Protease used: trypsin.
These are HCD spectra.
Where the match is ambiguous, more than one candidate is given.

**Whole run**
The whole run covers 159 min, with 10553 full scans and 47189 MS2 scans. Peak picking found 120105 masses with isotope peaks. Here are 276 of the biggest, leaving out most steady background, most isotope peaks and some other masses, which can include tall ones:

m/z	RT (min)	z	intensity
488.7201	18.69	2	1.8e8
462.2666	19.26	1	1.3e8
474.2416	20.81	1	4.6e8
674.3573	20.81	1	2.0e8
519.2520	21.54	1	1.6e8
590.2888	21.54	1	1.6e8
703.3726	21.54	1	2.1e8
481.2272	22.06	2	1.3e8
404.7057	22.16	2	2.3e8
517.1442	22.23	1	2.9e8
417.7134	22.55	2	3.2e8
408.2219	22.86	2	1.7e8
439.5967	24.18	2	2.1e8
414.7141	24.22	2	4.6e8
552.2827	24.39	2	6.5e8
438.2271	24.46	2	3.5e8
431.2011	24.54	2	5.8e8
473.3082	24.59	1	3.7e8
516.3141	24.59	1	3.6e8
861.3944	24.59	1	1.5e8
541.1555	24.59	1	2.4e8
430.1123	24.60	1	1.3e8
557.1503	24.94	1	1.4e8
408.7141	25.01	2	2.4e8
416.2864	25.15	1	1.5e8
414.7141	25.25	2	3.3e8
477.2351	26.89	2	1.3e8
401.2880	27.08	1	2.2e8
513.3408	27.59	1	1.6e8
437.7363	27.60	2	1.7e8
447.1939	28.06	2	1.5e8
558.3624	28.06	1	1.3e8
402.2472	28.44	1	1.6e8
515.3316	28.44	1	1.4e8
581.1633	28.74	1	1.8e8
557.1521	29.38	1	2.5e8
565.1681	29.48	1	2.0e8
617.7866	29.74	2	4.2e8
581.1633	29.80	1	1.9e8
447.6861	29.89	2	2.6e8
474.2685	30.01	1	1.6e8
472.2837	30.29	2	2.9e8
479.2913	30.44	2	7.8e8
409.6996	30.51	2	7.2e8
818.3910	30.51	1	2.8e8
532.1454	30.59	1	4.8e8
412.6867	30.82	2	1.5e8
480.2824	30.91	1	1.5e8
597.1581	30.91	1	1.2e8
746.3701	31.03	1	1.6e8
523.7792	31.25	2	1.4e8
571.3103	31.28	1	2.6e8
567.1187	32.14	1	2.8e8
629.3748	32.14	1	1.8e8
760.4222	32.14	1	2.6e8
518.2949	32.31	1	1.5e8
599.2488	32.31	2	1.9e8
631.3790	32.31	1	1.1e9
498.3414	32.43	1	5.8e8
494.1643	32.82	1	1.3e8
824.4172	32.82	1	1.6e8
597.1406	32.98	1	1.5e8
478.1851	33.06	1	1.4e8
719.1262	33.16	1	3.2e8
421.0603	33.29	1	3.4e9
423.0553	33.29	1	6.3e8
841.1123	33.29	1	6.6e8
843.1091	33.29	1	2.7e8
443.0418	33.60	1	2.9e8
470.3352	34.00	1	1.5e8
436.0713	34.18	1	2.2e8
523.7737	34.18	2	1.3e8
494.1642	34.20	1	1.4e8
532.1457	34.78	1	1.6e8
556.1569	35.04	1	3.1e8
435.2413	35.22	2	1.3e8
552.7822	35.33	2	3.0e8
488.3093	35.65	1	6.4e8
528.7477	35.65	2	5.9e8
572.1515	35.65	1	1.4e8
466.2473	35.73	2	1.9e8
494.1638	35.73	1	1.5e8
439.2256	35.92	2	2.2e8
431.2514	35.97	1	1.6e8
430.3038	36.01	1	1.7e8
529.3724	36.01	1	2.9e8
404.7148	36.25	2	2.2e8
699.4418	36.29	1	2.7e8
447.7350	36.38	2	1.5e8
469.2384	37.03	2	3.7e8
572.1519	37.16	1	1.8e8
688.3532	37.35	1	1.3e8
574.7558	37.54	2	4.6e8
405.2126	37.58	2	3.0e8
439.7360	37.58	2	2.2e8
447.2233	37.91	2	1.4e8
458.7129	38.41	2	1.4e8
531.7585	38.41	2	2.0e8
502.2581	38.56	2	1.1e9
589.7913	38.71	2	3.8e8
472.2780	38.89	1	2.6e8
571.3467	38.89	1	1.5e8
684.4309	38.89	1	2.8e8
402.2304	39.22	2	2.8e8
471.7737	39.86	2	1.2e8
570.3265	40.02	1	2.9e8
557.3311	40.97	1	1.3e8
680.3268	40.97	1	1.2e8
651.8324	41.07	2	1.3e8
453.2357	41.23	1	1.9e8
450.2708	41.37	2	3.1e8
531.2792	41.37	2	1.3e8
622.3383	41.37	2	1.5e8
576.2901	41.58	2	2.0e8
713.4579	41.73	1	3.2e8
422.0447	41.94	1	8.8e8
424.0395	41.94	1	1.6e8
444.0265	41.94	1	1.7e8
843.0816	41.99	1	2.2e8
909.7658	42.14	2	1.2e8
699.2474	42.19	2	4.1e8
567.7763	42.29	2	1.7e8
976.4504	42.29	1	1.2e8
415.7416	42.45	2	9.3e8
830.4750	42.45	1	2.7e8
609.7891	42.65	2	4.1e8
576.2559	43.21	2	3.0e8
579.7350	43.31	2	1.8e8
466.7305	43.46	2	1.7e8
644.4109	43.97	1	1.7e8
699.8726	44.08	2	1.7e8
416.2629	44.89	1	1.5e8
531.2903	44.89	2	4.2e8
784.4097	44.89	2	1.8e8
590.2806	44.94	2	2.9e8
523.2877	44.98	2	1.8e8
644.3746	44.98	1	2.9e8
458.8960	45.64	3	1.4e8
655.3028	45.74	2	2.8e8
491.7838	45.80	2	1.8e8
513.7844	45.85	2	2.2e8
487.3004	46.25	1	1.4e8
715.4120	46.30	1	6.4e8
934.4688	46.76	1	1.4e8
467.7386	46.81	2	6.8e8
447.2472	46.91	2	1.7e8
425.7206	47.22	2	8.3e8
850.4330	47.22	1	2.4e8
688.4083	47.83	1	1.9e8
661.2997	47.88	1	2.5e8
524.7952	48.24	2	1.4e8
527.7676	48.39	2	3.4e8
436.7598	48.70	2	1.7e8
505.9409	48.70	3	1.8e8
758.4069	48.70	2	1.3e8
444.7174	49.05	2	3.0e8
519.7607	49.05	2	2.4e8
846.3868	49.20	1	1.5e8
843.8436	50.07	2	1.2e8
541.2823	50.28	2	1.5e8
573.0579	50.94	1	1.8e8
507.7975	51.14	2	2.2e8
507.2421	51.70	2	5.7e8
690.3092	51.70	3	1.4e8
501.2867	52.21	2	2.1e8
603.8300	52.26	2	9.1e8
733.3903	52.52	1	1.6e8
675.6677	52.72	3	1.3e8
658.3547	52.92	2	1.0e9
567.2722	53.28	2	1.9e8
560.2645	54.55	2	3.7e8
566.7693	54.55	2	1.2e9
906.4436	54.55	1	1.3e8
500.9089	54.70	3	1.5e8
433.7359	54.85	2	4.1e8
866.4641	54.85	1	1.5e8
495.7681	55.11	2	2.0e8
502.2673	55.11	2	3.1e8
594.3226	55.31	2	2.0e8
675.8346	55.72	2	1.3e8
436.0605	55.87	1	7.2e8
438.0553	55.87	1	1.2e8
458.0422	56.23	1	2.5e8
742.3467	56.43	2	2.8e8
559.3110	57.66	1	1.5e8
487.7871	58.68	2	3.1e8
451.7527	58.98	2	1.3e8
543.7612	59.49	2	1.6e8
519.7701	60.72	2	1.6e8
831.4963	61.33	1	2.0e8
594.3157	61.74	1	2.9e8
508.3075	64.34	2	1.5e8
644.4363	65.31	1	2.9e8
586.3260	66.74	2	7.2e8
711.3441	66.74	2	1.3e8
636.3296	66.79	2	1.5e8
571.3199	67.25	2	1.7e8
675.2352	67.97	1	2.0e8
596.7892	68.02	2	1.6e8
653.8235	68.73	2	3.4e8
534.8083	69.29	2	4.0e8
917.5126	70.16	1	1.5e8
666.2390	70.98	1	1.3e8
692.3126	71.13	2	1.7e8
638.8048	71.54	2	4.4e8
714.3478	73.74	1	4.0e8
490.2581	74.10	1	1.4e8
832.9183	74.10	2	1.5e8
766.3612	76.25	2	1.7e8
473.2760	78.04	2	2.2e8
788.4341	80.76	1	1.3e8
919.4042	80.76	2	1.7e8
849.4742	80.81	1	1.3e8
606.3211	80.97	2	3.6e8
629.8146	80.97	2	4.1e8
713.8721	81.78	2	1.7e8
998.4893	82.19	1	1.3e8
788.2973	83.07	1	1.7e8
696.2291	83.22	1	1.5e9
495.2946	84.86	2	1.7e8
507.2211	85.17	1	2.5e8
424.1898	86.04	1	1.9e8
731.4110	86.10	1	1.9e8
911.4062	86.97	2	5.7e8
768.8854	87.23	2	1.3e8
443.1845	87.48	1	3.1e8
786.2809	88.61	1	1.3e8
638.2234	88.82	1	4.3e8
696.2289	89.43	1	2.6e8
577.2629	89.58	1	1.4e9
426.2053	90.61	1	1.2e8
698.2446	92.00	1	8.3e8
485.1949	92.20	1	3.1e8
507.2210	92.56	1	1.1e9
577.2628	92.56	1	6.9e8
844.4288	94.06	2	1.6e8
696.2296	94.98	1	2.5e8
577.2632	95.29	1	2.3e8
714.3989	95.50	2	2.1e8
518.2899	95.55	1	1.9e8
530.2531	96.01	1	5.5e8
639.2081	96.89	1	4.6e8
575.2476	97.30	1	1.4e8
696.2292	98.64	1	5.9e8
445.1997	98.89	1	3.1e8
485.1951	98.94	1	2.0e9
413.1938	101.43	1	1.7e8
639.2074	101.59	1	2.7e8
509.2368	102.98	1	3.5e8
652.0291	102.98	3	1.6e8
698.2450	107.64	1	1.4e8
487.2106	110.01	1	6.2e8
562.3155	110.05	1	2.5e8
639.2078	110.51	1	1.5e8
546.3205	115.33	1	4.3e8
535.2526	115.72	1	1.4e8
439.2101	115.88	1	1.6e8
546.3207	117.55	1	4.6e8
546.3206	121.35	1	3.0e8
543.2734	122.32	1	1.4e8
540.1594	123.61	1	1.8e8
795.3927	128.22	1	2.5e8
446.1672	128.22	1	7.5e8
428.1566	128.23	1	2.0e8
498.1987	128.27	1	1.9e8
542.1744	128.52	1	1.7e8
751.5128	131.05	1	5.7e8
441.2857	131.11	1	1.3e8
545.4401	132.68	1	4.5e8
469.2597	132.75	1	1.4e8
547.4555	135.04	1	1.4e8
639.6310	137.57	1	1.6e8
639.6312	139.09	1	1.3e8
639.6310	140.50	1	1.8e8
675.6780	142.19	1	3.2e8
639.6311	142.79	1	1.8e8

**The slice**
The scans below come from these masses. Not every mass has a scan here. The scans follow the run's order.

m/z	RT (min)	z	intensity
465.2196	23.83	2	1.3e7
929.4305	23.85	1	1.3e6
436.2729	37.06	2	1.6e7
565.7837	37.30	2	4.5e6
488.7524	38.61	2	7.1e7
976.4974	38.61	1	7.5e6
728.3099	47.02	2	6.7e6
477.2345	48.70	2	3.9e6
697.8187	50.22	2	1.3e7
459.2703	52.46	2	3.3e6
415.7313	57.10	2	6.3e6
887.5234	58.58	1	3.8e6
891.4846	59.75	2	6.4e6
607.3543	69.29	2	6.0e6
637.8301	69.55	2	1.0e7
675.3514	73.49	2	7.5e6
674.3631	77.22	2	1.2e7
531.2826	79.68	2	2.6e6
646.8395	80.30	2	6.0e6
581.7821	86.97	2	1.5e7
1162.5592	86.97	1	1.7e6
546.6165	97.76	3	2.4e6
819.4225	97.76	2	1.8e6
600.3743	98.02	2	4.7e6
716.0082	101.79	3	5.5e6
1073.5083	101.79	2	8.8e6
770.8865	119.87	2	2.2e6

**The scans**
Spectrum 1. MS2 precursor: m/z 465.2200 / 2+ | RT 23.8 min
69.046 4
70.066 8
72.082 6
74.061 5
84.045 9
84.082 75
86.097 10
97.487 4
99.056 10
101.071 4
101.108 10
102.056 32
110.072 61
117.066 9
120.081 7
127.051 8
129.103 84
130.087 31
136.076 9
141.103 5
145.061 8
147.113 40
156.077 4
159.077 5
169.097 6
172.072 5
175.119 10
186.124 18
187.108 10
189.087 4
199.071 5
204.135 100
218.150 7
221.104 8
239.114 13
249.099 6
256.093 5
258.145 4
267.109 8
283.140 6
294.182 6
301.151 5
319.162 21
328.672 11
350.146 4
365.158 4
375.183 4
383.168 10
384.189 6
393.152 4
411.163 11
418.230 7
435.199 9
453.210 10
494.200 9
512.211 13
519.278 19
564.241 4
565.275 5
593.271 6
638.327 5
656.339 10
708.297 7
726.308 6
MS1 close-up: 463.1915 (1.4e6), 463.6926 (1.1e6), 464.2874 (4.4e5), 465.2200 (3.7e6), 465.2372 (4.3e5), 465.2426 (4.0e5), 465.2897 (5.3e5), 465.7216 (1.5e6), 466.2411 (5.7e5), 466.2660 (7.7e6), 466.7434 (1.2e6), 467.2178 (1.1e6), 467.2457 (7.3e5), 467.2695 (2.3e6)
Ions assigned:
147.113	y1
204.135	y2
319.162	y3
418.230	y4
519.278	y5
656.339	y6
328.672	y6^2
145.061	b2
411.163	b4
512.211	b5
726.308	b7
129.103	y1-H2O
130.087	y1-NH3
186.124	y2-H2O
187.108	y2-NH3
301.151	y3-H2O
638.327	y6-H2O
384.189	y7-H2O^2
127.051	b2-H2O
256.093	b3-H2O
393.152	b4-H2O
494.200	b5-H2O
593.271	b6-H2O
708.297	b7-H2O
117.066	a2
383.168	a4
221.104	internal HT-H2O
239.114	internal HT
249.099	internal EH-H2O
267.109	internal EH
453.210	internal HTVD
72.082	V immonium
74.061	T immonium
84.045	E-H2O immonium
84.082	K-NH3 immonium
101.108	K immonium
102.056	E immonium
110.072	H immonium
First choice: GSEHTVDGK
Probability: 0.99

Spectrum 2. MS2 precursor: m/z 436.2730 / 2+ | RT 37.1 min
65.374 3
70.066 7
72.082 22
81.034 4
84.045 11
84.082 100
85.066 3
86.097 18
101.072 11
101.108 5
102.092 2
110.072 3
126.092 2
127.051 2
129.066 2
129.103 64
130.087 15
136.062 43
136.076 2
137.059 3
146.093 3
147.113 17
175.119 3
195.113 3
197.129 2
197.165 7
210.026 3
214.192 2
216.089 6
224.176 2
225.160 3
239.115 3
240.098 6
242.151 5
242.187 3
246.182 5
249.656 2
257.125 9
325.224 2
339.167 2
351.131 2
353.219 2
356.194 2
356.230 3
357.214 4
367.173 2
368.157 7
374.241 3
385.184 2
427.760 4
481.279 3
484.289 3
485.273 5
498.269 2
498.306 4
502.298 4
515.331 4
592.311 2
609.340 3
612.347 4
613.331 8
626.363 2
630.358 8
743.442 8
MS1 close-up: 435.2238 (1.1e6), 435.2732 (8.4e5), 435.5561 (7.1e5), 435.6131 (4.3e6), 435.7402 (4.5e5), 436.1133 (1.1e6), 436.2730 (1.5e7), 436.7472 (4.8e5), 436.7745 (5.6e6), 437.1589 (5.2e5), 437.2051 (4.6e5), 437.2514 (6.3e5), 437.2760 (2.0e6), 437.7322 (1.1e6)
Ions assigned:
147.113	y1
246.182	y2
374.241	y3
502.298	y4
630.358	y5
743.442	y6
242.187	b2
498.306	b4
249.656	b4^2
626.363	b5
129.103	y1-H2O
130.087	y1-NH3
356.230	y3-H2O
357.214	y3-NH3
484.289	y4-H2O
485.273	y4-NH3
613.331	y5-NH3
224.176	b2-H2O
225.160	b2-NH3
353.219	b3-NH3
481.279	b4-NH3
609.340	b5-NH3
101.108	a1
214.192	a2
427.760	precursor-NH3^2
356.194	internal QQV
385.184	internal QQQ
498.269	internal LQQQ
72.082	V immonium
84.045	Q-NH3 immonium
84.082	K-NH3 immonium
86.097	L/I immonium
101.072	Q immonium
First choice: KLQQQVK
Probability: 0.99

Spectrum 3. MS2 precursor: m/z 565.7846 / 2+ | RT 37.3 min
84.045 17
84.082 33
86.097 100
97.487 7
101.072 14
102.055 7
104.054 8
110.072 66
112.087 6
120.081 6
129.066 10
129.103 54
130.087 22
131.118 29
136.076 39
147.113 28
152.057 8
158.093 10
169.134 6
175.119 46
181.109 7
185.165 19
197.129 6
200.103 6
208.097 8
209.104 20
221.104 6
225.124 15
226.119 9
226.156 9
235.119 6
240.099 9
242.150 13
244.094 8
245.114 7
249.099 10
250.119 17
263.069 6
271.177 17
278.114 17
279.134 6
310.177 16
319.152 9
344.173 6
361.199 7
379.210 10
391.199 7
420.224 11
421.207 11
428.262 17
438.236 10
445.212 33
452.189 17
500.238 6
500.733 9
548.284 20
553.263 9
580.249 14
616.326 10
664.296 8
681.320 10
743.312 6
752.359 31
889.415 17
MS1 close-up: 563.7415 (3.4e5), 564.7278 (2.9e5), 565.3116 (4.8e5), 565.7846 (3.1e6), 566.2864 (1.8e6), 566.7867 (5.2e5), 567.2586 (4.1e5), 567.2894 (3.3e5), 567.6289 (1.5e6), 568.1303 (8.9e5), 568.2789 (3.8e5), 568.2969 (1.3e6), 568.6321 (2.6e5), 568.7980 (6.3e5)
Ions assigned:
147.113	y1
310.177	y2
438.236	y3
553.263	y4
681.320	y5
752.359	y6
889.415	y7
445.212	y7^2
242.150	b2
379.210	b3
129.103	y1-H2O
130.087	y1-NH3
420.224	y3-H2O
421.207	y3-NH3
664.296	y5-NH3
500.238	y8-H2O^2
500.733	y8-NH3^2
225.124	b2-NH3
361.199	b3-H2O
181.109	internal HA-CO
200.103	internal AQ
209.104	internal HA
244.094	internal QD
452.189	internal HAQD
84.045	Q-NH3 immonium
84.082	K-NH3 immonium
86.097	L/I immonium
101.072	Q immonium
110.072	H immonium
136.076	Y immonium
First choice: LQHAQDQYK
Probability: 0.99

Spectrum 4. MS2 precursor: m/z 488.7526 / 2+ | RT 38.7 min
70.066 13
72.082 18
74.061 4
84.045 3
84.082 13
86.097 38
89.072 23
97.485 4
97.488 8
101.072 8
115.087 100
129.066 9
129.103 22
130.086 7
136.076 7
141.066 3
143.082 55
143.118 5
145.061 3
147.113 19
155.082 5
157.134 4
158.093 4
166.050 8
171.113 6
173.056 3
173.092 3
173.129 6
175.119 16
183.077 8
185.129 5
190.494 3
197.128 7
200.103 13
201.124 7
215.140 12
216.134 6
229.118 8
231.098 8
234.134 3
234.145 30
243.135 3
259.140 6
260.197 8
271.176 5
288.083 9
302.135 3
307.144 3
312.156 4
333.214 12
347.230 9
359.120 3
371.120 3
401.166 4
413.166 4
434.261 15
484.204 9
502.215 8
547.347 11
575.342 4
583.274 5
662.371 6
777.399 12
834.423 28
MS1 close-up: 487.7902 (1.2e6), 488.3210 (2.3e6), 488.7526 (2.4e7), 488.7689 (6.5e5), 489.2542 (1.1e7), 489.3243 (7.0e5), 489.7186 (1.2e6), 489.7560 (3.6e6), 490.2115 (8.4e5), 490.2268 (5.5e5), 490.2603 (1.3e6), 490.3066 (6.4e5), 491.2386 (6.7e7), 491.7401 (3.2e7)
Ions assigned:
147.113	y1
234.145	y2
333.214	y3
434.261	y4
547.347	y5
662.371	y6
777.399	y7
834.423	y8
143.082	b2
200.103	b3
129.103	y1-H2O
130.086	y1-NH3
216.134	y2-H2O
115.087	a2
101.072	internal AG-CO
129.066	internal AG
145.061	internal GD-CO
173.056	internal GD
173.129	internal TV-CO
197.128	internal LT-H2O
201.124	internal TV
215.140	internal LT
229.118	internal DL
288.083	internal GDD
359.120	internal AGDD
401.166	internal GDDL
72.082	V immonium
74.061	T immonium
84.082	K-NH3 immonium
86.097	L/I immonium
First choice: AAGDDLTVSK
Probability: 0.99

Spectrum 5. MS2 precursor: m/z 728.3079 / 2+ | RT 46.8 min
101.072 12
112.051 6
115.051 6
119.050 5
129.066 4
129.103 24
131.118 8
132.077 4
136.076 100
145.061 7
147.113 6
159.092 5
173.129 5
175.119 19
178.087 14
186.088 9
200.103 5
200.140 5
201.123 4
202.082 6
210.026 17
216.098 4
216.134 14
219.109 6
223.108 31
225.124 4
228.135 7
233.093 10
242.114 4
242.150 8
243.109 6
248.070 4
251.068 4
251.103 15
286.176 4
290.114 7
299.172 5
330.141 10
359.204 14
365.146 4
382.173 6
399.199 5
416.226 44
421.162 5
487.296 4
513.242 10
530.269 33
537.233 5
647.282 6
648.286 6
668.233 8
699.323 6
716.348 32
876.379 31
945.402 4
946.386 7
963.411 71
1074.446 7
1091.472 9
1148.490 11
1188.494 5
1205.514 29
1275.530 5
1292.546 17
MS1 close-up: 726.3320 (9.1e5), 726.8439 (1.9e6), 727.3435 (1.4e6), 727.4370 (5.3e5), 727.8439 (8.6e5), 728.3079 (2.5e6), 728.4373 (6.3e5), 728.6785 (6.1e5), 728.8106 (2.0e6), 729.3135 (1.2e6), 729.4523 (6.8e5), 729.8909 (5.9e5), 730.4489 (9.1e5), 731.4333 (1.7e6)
Ions assigned:
175.119	y1
359.204	y3
416.226	y4
530.269	y5
716.348	y6
876.379	y7
963.411	y8
1091.472	y9
1148.490	y10
1205.514	y11
1292.546	y12
251.103	b2
365.146	b4
399.199	y4-NH3
513.242	y5-NH3
699.323	y6-NH3
945.402	y8-H2O
946.386	y8-NH3
1074.446	y9-NH3
537.233	y9-H2O^2
1188.494	y11-NH3
1275.530	y12-NH3
233.093	b2-H2O
290.114	b3-H2O
223.108	a2
115.051	internal GG
145.061	internal SG
186.088	internal GQ
202.082	internal SGG
216.098	internal QS
242.114	internal GPS
243.109	internal GGQ
248.070	internal SC[Carbamidomethyl]
330.141	internal SGGQ
101.072	Q immonium
136.076	Y immonium
159.092	W immonium
First choice: YSGGQSC[Carbamidomethyl]WNGPSR
Probability: 0.99

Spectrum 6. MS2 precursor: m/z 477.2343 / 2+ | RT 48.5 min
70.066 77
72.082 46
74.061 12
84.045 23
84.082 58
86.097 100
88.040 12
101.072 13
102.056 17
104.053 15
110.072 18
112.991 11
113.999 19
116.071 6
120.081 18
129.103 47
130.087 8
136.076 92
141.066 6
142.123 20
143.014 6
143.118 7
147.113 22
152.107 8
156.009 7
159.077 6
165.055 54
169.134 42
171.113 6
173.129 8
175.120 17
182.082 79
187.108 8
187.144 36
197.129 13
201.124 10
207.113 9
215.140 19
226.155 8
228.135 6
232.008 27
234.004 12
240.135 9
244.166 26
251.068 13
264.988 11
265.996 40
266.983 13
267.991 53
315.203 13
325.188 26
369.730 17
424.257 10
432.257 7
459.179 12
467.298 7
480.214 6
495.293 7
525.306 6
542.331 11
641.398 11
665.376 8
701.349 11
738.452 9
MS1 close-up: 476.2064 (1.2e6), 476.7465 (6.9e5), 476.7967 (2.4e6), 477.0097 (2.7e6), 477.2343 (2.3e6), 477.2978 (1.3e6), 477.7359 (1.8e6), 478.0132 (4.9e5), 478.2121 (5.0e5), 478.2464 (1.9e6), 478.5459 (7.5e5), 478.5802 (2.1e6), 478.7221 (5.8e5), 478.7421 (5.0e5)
Ions assigned:
182.082	y1
701.349	b6
240.135	b2-NH3
74.061	T immonium
84.045	Q-NH3 immonium
84.082	K-NH3 immonium
86.097	L/I immonium
88.040	D immonium
101.072	Q immonium
136.076	Y immonium
First choice: KQTLDDAY
Probability: 0.50

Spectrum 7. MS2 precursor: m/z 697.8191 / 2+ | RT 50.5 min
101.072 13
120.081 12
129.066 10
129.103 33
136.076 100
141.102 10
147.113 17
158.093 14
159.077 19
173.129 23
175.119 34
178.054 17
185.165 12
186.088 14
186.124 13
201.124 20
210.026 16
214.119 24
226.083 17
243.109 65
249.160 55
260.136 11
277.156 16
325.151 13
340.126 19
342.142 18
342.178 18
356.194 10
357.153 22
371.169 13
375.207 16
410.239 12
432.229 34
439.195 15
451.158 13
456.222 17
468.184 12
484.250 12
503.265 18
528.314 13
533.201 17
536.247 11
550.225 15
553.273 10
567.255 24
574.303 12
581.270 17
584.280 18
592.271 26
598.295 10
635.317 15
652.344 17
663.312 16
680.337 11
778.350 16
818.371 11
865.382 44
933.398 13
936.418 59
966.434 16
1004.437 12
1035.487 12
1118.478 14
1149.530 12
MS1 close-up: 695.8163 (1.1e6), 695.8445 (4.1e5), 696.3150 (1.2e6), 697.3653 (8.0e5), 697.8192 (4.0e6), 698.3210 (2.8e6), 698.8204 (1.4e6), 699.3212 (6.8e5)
Ions assigned:
175.119	y1
592.271	y5
778.350	y6
865.382	y7
936.418	y8
1035.487	y9
1149.530	y11
159.077	b2
158.093	y1-NH3
342.142	b5-H2O
214.119	internal GGV
First choice: TGSGGVASWSESNR
Probability: 0.99

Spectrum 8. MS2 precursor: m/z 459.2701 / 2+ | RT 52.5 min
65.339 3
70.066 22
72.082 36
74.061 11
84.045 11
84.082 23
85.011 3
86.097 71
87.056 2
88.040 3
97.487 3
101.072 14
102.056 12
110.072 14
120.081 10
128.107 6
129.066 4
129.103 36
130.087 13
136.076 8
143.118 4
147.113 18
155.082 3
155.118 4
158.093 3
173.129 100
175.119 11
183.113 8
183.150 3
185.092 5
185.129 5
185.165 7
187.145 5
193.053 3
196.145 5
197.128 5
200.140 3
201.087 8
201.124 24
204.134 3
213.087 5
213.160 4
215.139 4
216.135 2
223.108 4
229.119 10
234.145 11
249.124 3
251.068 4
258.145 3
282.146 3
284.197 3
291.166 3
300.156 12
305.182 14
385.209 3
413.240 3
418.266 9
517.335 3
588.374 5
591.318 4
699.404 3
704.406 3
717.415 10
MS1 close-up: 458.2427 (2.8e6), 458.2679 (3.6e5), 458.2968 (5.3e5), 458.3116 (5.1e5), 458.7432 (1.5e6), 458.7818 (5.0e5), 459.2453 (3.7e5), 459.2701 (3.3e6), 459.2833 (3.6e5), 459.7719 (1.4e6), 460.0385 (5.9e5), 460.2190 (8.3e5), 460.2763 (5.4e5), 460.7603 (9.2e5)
Ions assigned:
147.113	y1
234.145	y2
305.182	y3
418.266	y4
517.335	y5
588.374	y6
717.415	y7
201.124	b2
129.103	y1-H2O
130.087	y1-NH3
216.135	y2-H2O
699.404	y7-H2O
183.113	b2-H2O
74.061	a1
173.129	a2
185.129	internal LA
185.165	internal VL-CO
201.087	internal EA
213.160	internal VL
229.119	internal VE
282.146	internal VEA-H2O
284.197	internal AVL
300.156	internal VEA
413.240	internal EAVL
72.082	V immonium
84.045	E-H2O immonium
84.082	K-NH3 immonium
86.097	L/I immonium
102.056	E immonium
First choice: TVEAVLASK
Probability: 0.99

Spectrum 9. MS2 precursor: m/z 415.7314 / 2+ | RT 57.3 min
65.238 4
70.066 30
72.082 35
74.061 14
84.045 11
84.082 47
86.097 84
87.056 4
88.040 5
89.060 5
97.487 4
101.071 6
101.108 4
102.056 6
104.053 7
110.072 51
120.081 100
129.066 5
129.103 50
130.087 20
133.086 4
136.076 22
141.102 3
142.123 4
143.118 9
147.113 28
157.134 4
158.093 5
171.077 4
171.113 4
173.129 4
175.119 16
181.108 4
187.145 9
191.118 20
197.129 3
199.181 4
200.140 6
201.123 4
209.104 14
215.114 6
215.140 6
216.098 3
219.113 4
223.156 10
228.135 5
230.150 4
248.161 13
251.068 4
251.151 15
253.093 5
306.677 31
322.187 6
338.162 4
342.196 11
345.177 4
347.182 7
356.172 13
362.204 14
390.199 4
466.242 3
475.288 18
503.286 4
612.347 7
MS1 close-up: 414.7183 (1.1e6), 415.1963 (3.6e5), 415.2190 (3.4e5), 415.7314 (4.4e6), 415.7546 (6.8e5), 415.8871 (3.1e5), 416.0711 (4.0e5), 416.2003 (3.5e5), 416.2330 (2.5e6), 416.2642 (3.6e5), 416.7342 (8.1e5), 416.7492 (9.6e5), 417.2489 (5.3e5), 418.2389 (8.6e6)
Ions assigned:
147.113	y1
248.161	y2
362.204	y3
475.288	y4
612.347	y5
306.677	y5^2
342.196	y6^2
219.113	b2
356.172	b3
129.103	y1-H2O
130.087	y1-NH3
230.150	y2-H2O
345.177	y3-NH3
338.162	b3-H2O
191.118	a2
181.108	internal AH-CO
200.140	internal LN-CO
209.104	internal AH
216.098	internal NT
223.156	internal HL-CO
228.135	internal LN
251.151	internal HL
322.187	internal AHL
466.242	internal HLNT
74.061	T immonium
84.082	K-NH3 immonium
86.097	L/I immonium
87.056	N immonium
101.108	K immonium
110.072	H immonium
120.081	F immonium
First choice: FAHLNTK
Probability: 0.99

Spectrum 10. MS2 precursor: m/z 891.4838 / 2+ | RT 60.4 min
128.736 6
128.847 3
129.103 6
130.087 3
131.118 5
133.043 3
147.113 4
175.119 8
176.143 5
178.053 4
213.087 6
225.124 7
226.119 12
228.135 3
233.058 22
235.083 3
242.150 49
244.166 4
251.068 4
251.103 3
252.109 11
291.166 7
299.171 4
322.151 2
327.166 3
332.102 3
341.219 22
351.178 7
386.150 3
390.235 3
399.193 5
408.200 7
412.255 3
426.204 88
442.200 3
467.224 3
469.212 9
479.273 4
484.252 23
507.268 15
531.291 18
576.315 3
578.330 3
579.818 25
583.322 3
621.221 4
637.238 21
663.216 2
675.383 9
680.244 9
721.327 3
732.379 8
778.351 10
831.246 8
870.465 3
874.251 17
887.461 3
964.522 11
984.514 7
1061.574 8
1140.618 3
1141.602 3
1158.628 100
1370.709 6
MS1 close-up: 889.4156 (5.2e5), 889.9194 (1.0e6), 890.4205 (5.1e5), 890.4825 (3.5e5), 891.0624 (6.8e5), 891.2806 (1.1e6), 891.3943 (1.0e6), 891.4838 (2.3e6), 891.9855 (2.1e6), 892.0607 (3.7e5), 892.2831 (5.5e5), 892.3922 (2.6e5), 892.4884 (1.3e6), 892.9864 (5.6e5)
Ions assigned: no assignments
First choice: unassigned

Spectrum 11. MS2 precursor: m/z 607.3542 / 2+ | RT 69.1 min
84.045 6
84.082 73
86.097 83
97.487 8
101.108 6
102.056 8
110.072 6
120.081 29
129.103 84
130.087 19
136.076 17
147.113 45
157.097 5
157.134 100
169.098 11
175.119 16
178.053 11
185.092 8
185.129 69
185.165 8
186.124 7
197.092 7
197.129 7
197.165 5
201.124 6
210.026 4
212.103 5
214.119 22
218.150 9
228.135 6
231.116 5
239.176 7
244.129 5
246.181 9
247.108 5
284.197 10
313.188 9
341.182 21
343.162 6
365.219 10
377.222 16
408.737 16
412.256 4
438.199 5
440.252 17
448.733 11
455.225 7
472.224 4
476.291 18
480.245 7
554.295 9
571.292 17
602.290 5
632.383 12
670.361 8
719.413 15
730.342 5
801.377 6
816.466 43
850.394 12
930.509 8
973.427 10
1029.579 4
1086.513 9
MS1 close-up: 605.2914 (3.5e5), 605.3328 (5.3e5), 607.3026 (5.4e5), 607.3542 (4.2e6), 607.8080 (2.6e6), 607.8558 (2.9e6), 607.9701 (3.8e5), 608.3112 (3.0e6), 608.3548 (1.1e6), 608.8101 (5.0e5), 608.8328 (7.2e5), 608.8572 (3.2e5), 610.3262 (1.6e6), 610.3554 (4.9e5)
Ions assigned:
147.113	y1
246.181	y2
377.222	y3
476.291	y4
632.383	y6
719.413	y7
816.466	y8
408.737	y8^2
930.509	y9
1029.579	y10
185.129	b2
284.197	b3
129.103	y1-H2O
130.087	y1-NH3
157.134	a2
157.097	internal GV
185.092	internal PS
186.124	internal VN-CO
212.103	internal NP
214.119	internal VN
231.116	internal VM
244.129	internal SGV
341.182	internal PSGV
440.252	internal PSGVV
571.292	internal PSGVVM
84.082	K-NH3 immonium
86.097	L/I immonium
101.108	K immonium
First choice: AIVNPSGVVMVK
Probability: 0.99

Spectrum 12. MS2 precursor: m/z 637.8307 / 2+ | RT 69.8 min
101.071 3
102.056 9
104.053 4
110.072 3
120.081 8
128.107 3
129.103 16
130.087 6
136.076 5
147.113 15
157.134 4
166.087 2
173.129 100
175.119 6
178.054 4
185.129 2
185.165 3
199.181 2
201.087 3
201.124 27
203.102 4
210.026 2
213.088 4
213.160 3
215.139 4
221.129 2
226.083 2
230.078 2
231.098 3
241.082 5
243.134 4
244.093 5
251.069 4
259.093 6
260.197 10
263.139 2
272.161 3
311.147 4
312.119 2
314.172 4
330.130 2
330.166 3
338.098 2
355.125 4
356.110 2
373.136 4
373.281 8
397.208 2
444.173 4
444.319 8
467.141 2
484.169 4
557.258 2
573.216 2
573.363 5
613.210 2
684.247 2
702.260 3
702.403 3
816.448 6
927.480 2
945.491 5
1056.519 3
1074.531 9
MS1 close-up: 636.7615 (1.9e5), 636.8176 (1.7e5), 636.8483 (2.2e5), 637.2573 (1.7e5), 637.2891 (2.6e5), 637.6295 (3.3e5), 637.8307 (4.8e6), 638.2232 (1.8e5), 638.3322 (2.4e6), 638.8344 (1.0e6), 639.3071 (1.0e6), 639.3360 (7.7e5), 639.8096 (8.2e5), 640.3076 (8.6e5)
Ions assigned:
147.113	y1
260.197	y2
373.281	y3
444.319	y4
573.363	y5
702.403	y6
816.448	y7
945.491	y8
1074.531	y9
201.124	b2
330.166	b3
129.103	y1-H2O
130.087	y1-NH3
927.480	y8-H2O
1056.519	y9-H2O
173.129	a2
157.134	internal AL-CO
185.129	internal AL
201.087	internal EA
215.139	internal LE-CO
226.083	internal EN-H2O
231.098	internal EE-CO
241.082	internal EE-H2O
243.134	internal LE
244.093	internal EN
259.093	internal EE
312.119	internal EEA-H2O
314.172	internal EAL
330.130	internal EEA
355.125	internal EEN-H2O
373.136	internal EEN
444.173	internal NEEA
102.056	E immonium
First choice: SLEENEEALLK
Probability: 0.99

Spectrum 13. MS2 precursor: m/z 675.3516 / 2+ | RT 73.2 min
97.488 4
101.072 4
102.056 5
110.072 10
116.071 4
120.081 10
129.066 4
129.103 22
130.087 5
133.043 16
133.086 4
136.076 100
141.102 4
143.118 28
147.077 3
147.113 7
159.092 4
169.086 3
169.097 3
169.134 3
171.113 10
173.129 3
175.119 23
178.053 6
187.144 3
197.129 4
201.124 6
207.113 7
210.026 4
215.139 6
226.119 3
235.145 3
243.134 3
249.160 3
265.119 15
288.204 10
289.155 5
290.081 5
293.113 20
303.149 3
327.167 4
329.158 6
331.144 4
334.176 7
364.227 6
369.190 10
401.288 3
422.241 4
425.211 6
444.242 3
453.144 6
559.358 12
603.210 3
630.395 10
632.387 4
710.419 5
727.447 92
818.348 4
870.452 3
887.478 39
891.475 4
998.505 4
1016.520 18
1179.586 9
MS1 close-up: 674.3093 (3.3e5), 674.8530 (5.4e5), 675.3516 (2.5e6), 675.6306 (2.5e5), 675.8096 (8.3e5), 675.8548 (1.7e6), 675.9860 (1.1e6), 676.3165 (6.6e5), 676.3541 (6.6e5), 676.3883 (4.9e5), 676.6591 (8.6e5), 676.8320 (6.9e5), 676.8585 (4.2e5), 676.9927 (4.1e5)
Ions assigned:
175.119	y1
288.204	y2
401.288	y3
559.358	y5
630.395	y6
727.447	y7
364.227	y7^2
887.478	y8
444.242	y8^2
1016.520	y9
1179.586	y10
171.113	b2
334.176	b3
710.419	y7-NH3
870.452	y8-NH3
998.505	y9-H2O
143.118	a2
101.072	internal AG-CO
129.066	internal AG
141.102	internal PA-CO
169.097	internal PA
187.144	internal TI-CO
197.129	internal TI-H2O
215.139	internal TI
226.119	internal PAG
265.119	internal YE-CO
290.081	internal EC[Carbamidomethyl]
293.113	internal YE
327.167	internal PAGT
453.144	internal YEC[Carbamidomethyl]
102.056	E immonium
133.043	C(cam) immonium
136.076	Y immonium
First choice: GIYEC[Carbamidomethyl]PAGTILR
Probability: 0.99

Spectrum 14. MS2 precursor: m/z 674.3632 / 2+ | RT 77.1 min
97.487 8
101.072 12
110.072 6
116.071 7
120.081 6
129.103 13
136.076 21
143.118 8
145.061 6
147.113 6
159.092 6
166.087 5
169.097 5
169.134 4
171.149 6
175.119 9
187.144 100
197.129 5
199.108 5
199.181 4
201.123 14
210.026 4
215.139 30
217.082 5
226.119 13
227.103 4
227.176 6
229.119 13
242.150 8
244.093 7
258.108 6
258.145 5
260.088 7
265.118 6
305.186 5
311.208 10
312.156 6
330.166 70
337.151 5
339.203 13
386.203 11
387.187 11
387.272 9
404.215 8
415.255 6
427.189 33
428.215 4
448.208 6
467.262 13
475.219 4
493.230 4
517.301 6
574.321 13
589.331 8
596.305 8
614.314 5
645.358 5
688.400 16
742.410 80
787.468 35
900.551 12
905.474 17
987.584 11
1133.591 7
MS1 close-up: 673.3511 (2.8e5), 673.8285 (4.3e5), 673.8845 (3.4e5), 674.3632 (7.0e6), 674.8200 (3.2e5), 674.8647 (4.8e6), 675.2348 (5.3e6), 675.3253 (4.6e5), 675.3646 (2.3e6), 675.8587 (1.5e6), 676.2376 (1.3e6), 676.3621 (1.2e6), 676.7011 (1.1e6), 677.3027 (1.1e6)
Ions assigned:
175.119	y1
387.272	y3
589.331	y5
688.400	y6
787.468	y7
900.551	y8
987.584	y9
145.061	b2
260.088	b3
First choice: SGDTSIVVSDIVR
Probability: 0.90

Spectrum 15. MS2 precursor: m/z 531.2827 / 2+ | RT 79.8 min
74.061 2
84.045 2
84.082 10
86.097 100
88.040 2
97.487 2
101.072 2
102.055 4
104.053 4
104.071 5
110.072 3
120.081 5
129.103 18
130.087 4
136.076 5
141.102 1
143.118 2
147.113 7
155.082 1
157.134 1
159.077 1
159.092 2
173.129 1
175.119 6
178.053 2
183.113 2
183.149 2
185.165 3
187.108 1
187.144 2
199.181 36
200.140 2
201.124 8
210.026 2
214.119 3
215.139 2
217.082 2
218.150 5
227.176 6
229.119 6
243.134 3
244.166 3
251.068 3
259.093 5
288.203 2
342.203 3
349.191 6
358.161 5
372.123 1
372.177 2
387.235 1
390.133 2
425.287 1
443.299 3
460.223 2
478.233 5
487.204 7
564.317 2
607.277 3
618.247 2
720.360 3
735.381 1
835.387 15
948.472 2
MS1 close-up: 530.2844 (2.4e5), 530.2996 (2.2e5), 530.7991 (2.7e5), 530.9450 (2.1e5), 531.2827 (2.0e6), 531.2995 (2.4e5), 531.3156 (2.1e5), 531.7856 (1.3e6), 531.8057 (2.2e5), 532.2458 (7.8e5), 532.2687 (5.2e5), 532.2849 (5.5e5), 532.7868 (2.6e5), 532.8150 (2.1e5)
Ions assigned:
147.113	y1
218.150	y2
349.191	y3
478.233	y4
607.277	y5
720.360	y6
835.387	y7
948.472	y8
227.176	b2
342.203	b3
129.103	y1-H2O
130.087	y1-NH3
200.140	y2-H2O
201.124	y2-NH3
460.223	y4-H2O
199.181	a2
215.139	internal LE-CO
229.119	internal ID
243.134	internal LE
259.093	internal EE
358.161	internal DLE
372.123	internal EEM-H2O
372.177	internal LEE
390.133	internal EEM
487.204	internal DLEE
84.045	E-H2O immonium
84.082	K-NH3 immonium
86.097	L/I immonium
88.040	D immonium
102.055	E immonium
104.053	M immonium
First choice: LIDLEEMAK
Probability: 0.99

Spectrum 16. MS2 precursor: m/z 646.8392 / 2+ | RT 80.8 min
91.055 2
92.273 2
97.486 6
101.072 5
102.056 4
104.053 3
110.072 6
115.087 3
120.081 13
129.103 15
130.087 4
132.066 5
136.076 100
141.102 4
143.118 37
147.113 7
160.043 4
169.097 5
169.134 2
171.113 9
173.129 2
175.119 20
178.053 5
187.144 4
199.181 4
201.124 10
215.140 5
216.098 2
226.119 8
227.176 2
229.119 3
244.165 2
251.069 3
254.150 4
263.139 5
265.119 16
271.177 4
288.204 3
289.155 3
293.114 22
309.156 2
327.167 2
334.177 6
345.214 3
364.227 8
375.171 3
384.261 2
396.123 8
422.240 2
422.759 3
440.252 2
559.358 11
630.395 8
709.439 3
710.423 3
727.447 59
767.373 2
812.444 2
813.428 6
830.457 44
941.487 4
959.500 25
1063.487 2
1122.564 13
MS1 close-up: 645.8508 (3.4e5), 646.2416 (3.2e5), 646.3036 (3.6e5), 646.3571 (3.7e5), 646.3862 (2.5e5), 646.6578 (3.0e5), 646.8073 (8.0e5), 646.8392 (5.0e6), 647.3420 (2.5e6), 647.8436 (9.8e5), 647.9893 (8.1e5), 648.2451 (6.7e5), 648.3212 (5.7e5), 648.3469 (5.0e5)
Against scan 13, the neutral mass is about 57.02 Da lighter. The peaks in common include that scan's b2, b3, y1, y2, y5, y6, y7 and y7^2. Moved by the same mass: that scan's y8 to 830.457, y9 to 959.500, y10 to 1122.564.
Ions assigned:
175.119	y1
288.204	y2
559.358	y5
630.395	y6
727.447	y7
364.227	y7^2
830.457	y8
959.500	y9
1122.564	y10
171.113	b2
334.177	b3
271.177	y2-NH3
384.261	y3-NH3
709.439	y7-H2O
710.423	y7-NH3
812.444	y8-H2O
813.428	y8-NH3
941.487	y9-H2O
143.118	a2
141.102	internal PA-CO
169.097	internal PA
187.144	internal TI-CO
199.181	internal IL-CO
215.140	internal TI
226.119	internal PAG
227.176	internal IL
265.119	internal YE-CO
293.114	internal YE
327.167	internal PAGT
396.123	internal YEC
440.252	internal PAGTI
102.056	E immonium
136.076	Y immonium
First choice: GIYECPAGTILR
Probability: 0.99

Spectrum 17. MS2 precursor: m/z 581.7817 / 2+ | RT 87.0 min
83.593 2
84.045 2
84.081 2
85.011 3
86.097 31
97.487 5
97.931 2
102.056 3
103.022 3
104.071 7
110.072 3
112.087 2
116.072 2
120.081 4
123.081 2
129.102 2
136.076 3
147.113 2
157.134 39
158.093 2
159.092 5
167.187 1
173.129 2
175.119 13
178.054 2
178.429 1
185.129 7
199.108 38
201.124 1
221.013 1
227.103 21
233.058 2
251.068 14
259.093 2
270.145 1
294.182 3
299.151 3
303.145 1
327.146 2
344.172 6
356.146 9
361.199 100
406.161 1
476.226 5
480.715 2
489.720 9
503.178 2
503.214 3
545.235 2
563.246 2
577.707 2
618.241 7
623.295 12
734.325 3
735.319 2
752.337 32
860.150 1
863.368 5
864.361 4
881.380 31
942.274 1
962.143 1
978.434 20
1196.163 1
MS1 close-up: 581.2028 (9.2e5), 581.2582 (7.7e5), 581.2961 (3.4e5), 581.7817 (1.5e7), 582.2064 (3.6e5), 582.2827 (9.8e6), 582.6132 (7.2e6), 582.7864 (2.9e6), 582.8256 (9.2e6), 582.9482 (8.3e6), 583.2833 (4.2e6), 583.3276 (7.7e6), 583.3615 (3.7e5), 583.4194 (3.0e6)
Ions assigned:
175.119	y1
361.199	y2
476.226	y3
623.295	y4
752.337	y5
881.380	y6
978.434	y7
489.720	y7^2
185.129	b2
158.093	y1-NH3
344.172	y2-NH3
303.145	y4-H2O^2
734.325	y5-H2O
863.368	y6-H2O
864.361	y6-NH3
480.715	y7-H2O^2
157.134	a2
199.108	internal PE-CO
227.103	internal PE
259.093	internal EE
356.146	internal PEE
406.161	internal EEF
503.214	internal PEEF
618.241	internal PEEFD
84.045	E-H2O immonium
86.097	L/I immonium
102.056	E immonium
112.087	R-NH3 immonium
120.081	F immonium
159.092	W immonium
First choice: ALPEEFDWR
Probability: 0.99

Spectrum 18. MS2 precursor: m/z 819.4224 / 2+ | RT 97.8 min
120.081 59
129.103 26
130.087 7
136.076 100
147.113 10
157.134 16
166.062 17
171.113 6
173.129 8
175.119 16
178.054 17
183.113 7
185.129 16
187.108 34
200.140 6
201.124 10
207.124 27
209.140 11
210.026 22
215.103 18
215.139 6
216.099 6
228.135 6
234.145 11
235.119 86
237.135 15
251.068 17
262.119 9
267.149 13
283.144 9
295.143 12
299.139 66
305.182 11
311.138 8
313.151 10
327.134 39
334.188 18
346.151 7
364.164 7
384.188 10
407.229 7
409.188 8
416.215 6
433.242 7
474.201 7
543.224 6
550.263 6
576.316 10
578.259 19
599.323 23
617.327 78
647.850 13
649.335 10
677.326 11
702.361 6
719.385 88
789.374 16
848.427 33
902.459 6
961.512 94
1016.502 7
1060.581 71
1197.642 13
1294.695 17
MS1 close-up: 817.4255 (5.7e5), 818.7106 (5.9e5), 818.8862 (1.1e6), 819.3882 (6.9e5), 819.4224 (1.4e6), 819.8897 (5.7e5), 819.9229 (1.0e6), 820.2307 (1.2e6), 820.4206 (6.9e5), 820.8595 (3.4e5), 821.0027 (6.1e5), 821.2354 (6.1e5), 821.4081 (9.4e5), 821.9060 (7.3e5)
Ions assigned:
175.119	y1
719.385	y7
848.427	y8
961.512	y9
1060.581	y10
1197.642	y11
599.323	y11^2
1294.695	y12
647.850	y12^2
215.103	b2
578.259	b5
677.326	b6
1016.502	b9
702.361	y7-NH3
187.108	a2
550.263	a5
649.335	a6
334.188	internal PHV
346.151	internal EPH-H2O
364.164	internal EPH
576.316	internal PHVIE
120.081	F immonium
First choice: DVEPHVIEPSFGVGR
Probability: 0.99

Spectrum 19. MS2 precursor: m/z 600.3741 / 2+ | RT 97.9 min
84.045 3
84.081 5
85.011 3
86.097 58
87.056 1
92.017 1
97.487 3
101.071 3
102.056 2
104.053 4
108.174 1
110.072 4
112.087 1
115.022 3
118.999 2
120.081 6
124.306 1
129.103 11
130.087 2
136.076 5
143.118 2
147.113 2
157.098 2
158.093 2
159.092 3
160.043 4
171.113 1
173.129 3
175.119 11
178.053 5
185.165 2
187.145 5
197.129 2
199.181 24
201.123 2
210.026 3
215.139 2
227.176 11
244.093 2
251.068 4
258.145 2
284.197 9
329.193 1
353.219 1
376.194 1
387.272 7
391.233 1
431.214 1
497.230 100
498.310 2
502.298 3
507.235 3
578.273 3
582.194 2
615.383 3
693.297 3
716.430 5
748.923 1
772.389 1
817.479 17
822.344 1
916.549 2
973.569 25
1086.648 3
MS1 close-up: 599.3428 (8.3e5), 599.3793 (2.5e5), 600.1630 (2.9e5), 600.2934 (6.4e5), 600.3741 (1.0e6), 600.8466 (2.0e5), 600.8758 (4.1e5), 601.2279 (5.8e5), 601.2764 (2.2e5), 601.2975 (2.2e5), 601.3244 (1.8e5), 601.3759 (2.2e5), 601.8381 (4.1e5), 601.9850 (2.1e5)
Ions assigned: no assignments
First choice: no confident match

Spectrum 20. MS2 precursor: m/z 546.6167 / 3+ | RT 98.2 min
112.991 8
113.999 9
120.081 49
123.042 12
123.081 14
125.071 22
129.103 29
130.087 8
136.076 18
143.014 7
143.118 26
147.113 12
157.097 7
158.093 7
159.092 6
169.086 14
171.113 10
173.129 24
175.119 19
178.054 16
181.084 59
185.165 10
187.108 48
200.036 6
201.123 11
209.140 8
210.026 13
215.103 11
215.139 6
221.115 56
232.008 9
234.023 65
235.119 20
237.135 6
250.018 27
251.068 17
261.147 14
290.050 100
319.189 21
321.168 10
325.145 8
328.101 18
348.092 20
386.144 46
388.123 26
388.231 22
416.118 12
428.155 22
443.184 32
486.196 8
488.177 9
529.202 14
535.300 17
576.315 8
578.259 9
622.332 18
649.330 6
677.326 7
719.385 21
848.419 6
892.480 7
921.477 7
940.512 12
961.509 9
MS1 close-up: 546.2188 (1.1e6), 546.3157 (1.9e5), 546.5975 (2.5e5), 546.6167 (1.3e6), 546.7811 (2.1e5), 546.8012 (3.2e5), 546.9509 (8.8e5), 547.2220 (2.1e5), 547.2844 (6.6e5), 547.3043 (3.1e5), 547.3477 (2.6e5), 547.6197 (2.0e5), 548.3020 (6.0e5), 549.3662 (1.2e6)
Same neutral mass as scan 18, in a different charge state and at about the same time. The peaks in common include that scan's b2, b5, b6, y1, y7 and y9.
Ions assigned:
175.119	y1
388.231	y4
535.300	y5
622.332	y6
719.385	y7
961.509	y9
215.103	b2
578.259	b5
677.326	b6
158.093	y1-NH3
187.108	a2
649.330	a6
576.315	internal PHVIE
120.081	F immonium
First choice: DVEPHVIEPSFGVGR
Probability: 0.99

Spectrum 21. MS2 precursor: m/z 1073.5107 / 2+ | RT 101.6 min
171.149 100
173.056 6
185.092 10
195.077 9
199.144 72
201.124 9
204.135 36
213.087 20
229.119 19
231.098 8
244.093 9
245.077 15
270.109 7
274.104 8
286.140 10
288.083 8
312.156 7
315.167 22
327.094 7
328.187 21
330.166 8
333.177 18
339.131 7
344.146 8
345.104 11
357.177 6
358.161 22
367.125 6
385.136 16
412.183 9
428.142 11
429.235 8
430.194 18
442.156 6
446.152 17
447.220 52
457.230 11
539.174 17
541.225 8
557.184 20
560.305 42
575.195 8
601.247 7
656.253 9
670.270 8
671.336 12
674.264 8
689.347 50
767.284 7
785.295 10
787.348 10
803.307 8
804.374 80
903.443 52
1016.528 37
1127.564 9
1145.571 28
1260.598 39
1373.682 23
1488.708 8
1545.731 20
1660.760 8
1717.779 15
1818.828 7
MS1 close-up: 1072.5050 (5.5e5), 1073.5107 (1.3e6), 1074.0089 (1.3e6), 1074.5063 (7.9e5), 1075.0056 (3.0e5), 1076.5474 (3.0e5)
Ions assigned:
204.135	y2
333.177	y3
447.220	y4
560.305	y5
689.347	y6
804.374	y7
903.443	y8
1016.528	y9
1145.571	y10
1260.598	y11
1373.682	y12
1488.708	y13
1545.731	y14
1660.760	y15
1717.779	y16
1818.828	y17
199.144	b2
328.187	b3
429.235	b4
315.167	y3-H2O
430.194	y4-NH3
671.336	y6-H2O
787.348	y7-NH3
1127.564	y10-H2O
171.149	a2
173.056	internal GD
201.124	internal VE-CO
213.087	internal ET-H2O
229.119	internal VE
231.098	internal ET
244.093	internal NE
245.077	internal DE
274.104	internal TGD
286.140	internal GDL
288.083	internal DGD
312.156	internal VET-H2O
330.166	internal VET
344.146	internal DLD
345.104	internal GDGD
357.177	internal ELN
358.161	internal LDE
457.230	internal DELV
First choice: VVETGDGDLDELVDELNEGK
Probability: 0.99

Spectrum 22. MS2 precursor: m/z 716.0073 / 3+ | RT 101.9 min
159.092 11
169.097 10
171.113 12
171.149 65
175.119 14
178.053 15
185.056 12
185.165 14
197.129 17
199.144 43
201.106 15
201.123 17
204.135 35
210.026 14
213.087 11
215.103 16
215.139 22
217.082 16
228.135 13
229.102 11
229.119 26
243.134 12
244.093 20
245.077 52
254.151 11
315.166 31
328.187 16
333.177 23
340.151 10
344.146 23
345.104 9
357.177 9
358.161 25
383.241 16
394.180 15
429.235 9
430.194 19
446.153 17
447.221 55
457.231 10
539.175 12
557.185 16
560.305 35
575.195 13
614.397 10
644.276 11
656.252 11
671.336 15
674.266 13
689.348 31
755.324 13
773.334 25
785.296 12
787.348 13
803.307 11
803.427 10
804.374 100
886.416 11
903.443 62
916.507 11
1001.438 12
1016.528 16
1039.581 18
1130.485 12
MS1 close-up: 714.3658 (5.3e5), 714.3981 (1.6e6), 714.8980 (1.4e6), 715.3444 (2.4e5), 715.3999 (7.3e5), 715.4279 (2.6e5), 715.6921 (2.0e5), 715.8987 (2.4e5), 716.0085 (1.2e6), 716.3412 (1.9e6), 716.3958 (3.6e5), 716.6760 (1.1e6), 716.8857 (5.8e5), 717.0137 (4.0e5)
The same neutral mass as scan 21, in a different charge state and at about the same time. Shared peaks include scan 21's y2, y3, y4, y5, y6, y7, y8 and y9.
Ions assigned:
204.135	y2
333.177	y3
447.221	y4
560.305	y5
689.348	y6
804.374	y7
903.443	y8
1016.528	y9
199.144	b2
328.187	b3
429.235	b4
773.334	b8
886.416	b9
1001.438	b10
1130.485	b11
315.166	y3-H2O
430.194	y4-NH3
671.336	y6-H2O
787.348	y7-NH3
394.180	y7-NH3^2
755.324	b8-H2O
171.149	a2
201.123	internal VE-CO
215.103	internal VD
215.139	internal EL-CO
217.082	internal DE-CO
228.135	internal LN
229.119	internal VE
243.134	internal EL
244.093	internal NE
245.077	internal DE
340.151	internal LDE-H2O
344.146	internal DLD
345.104	internal GDGD
357.177	internal ELN
358.161	internal LDE
457.231	internal DELV
First choice: VVETGDGDLDELVDELNEGK
Probability: 0.99

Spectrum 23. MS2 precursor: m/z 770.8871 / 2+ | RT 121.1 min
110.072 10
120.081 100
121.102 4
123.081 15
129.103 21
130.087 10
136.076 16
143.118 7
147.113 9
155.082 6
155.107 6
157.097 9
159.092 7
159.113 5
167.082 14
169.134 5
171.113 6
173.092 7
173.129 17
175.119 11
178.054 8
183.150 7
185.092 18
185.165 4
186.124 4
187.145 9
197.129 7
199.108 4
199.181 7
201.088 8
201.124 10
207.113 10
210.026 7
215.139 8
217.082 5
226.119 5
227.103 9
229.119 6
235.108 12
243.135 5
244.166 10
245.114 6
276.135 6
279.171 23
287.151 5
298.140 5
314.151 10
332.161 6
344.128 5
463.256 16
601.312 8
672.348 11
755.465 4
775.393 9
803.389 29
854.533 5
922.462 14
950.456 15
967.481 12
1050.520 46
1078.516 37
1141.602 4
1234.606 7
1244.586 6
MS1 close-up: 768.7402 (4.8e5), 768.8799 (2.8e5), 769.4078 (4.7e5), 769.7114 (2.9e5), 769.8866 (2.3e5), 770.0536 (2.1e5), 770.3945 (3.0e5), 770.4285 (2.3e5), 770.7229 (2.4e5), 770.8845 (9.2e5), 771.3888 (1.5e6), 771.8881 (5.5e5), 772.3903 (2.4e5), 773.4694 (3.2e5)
Ions assigned:
279.171	y2
463.256	y4
601.312	b5
672.348	b6
803.389	b7
950.456	b8
1078.516	b9
287.151	b2-NH3
1244.586	b11-H2O
775.393	a7
922.462	a8
1050.520	a9
298.140	internal APE
314.151	internal PSF-H2O
332.161	internal PSF
120.081	F immonium
First choice: FRAPEAMFQPSFL
Probability: 0.99

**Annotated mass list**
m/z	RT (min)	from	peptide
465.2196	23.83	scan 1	GSEHTVDGK
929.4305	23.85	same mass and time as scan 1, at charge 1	GSEHTVDGK
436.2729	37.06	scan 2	KLQQQVK
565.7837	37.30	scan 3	LQHAQDQYK
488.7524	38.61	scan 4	AAGDDLTVSK
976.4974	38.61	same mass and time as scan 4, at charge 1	AAGDDLTVSK
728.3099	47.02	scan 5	YSGGQSC[Carbamidomethyl]WNGPSR
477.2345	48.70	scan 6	KQTLDDAY (only a guess)
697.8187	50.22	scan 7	TGSGGVASWSESNR
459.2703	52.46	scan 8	TVEAVLASK
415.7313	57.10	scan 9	FAHLNTK
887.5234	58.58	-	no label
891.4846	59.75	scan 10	no label
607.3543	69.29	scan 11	AIVNPSGVVMVK
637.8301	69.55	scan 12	SLEENEEALLK
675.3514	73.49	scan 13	GIYEC[Carbamidomethyl]PAGTILR
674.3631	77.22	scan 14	SGDTSIVVSDIVR
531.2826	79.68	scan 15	LIDLEEMAK
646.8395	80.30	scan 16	GIYECPAGTILR
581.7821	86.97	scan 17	ALPEEFDWR
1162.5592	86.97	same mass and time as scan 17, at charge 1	ALPEEFDWR
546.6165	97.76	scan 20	DVEPHVIEPSFGVGR
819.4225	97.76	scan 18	DVEPHVIEPSFGVGR
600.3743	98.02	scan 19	no label
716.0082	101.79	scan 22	VVETGDGDLDELVDELNEGK
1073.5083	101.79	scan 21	VVETGDGDLDELVDELNEGK
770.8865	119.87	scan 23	FRAPEAMFQPSFL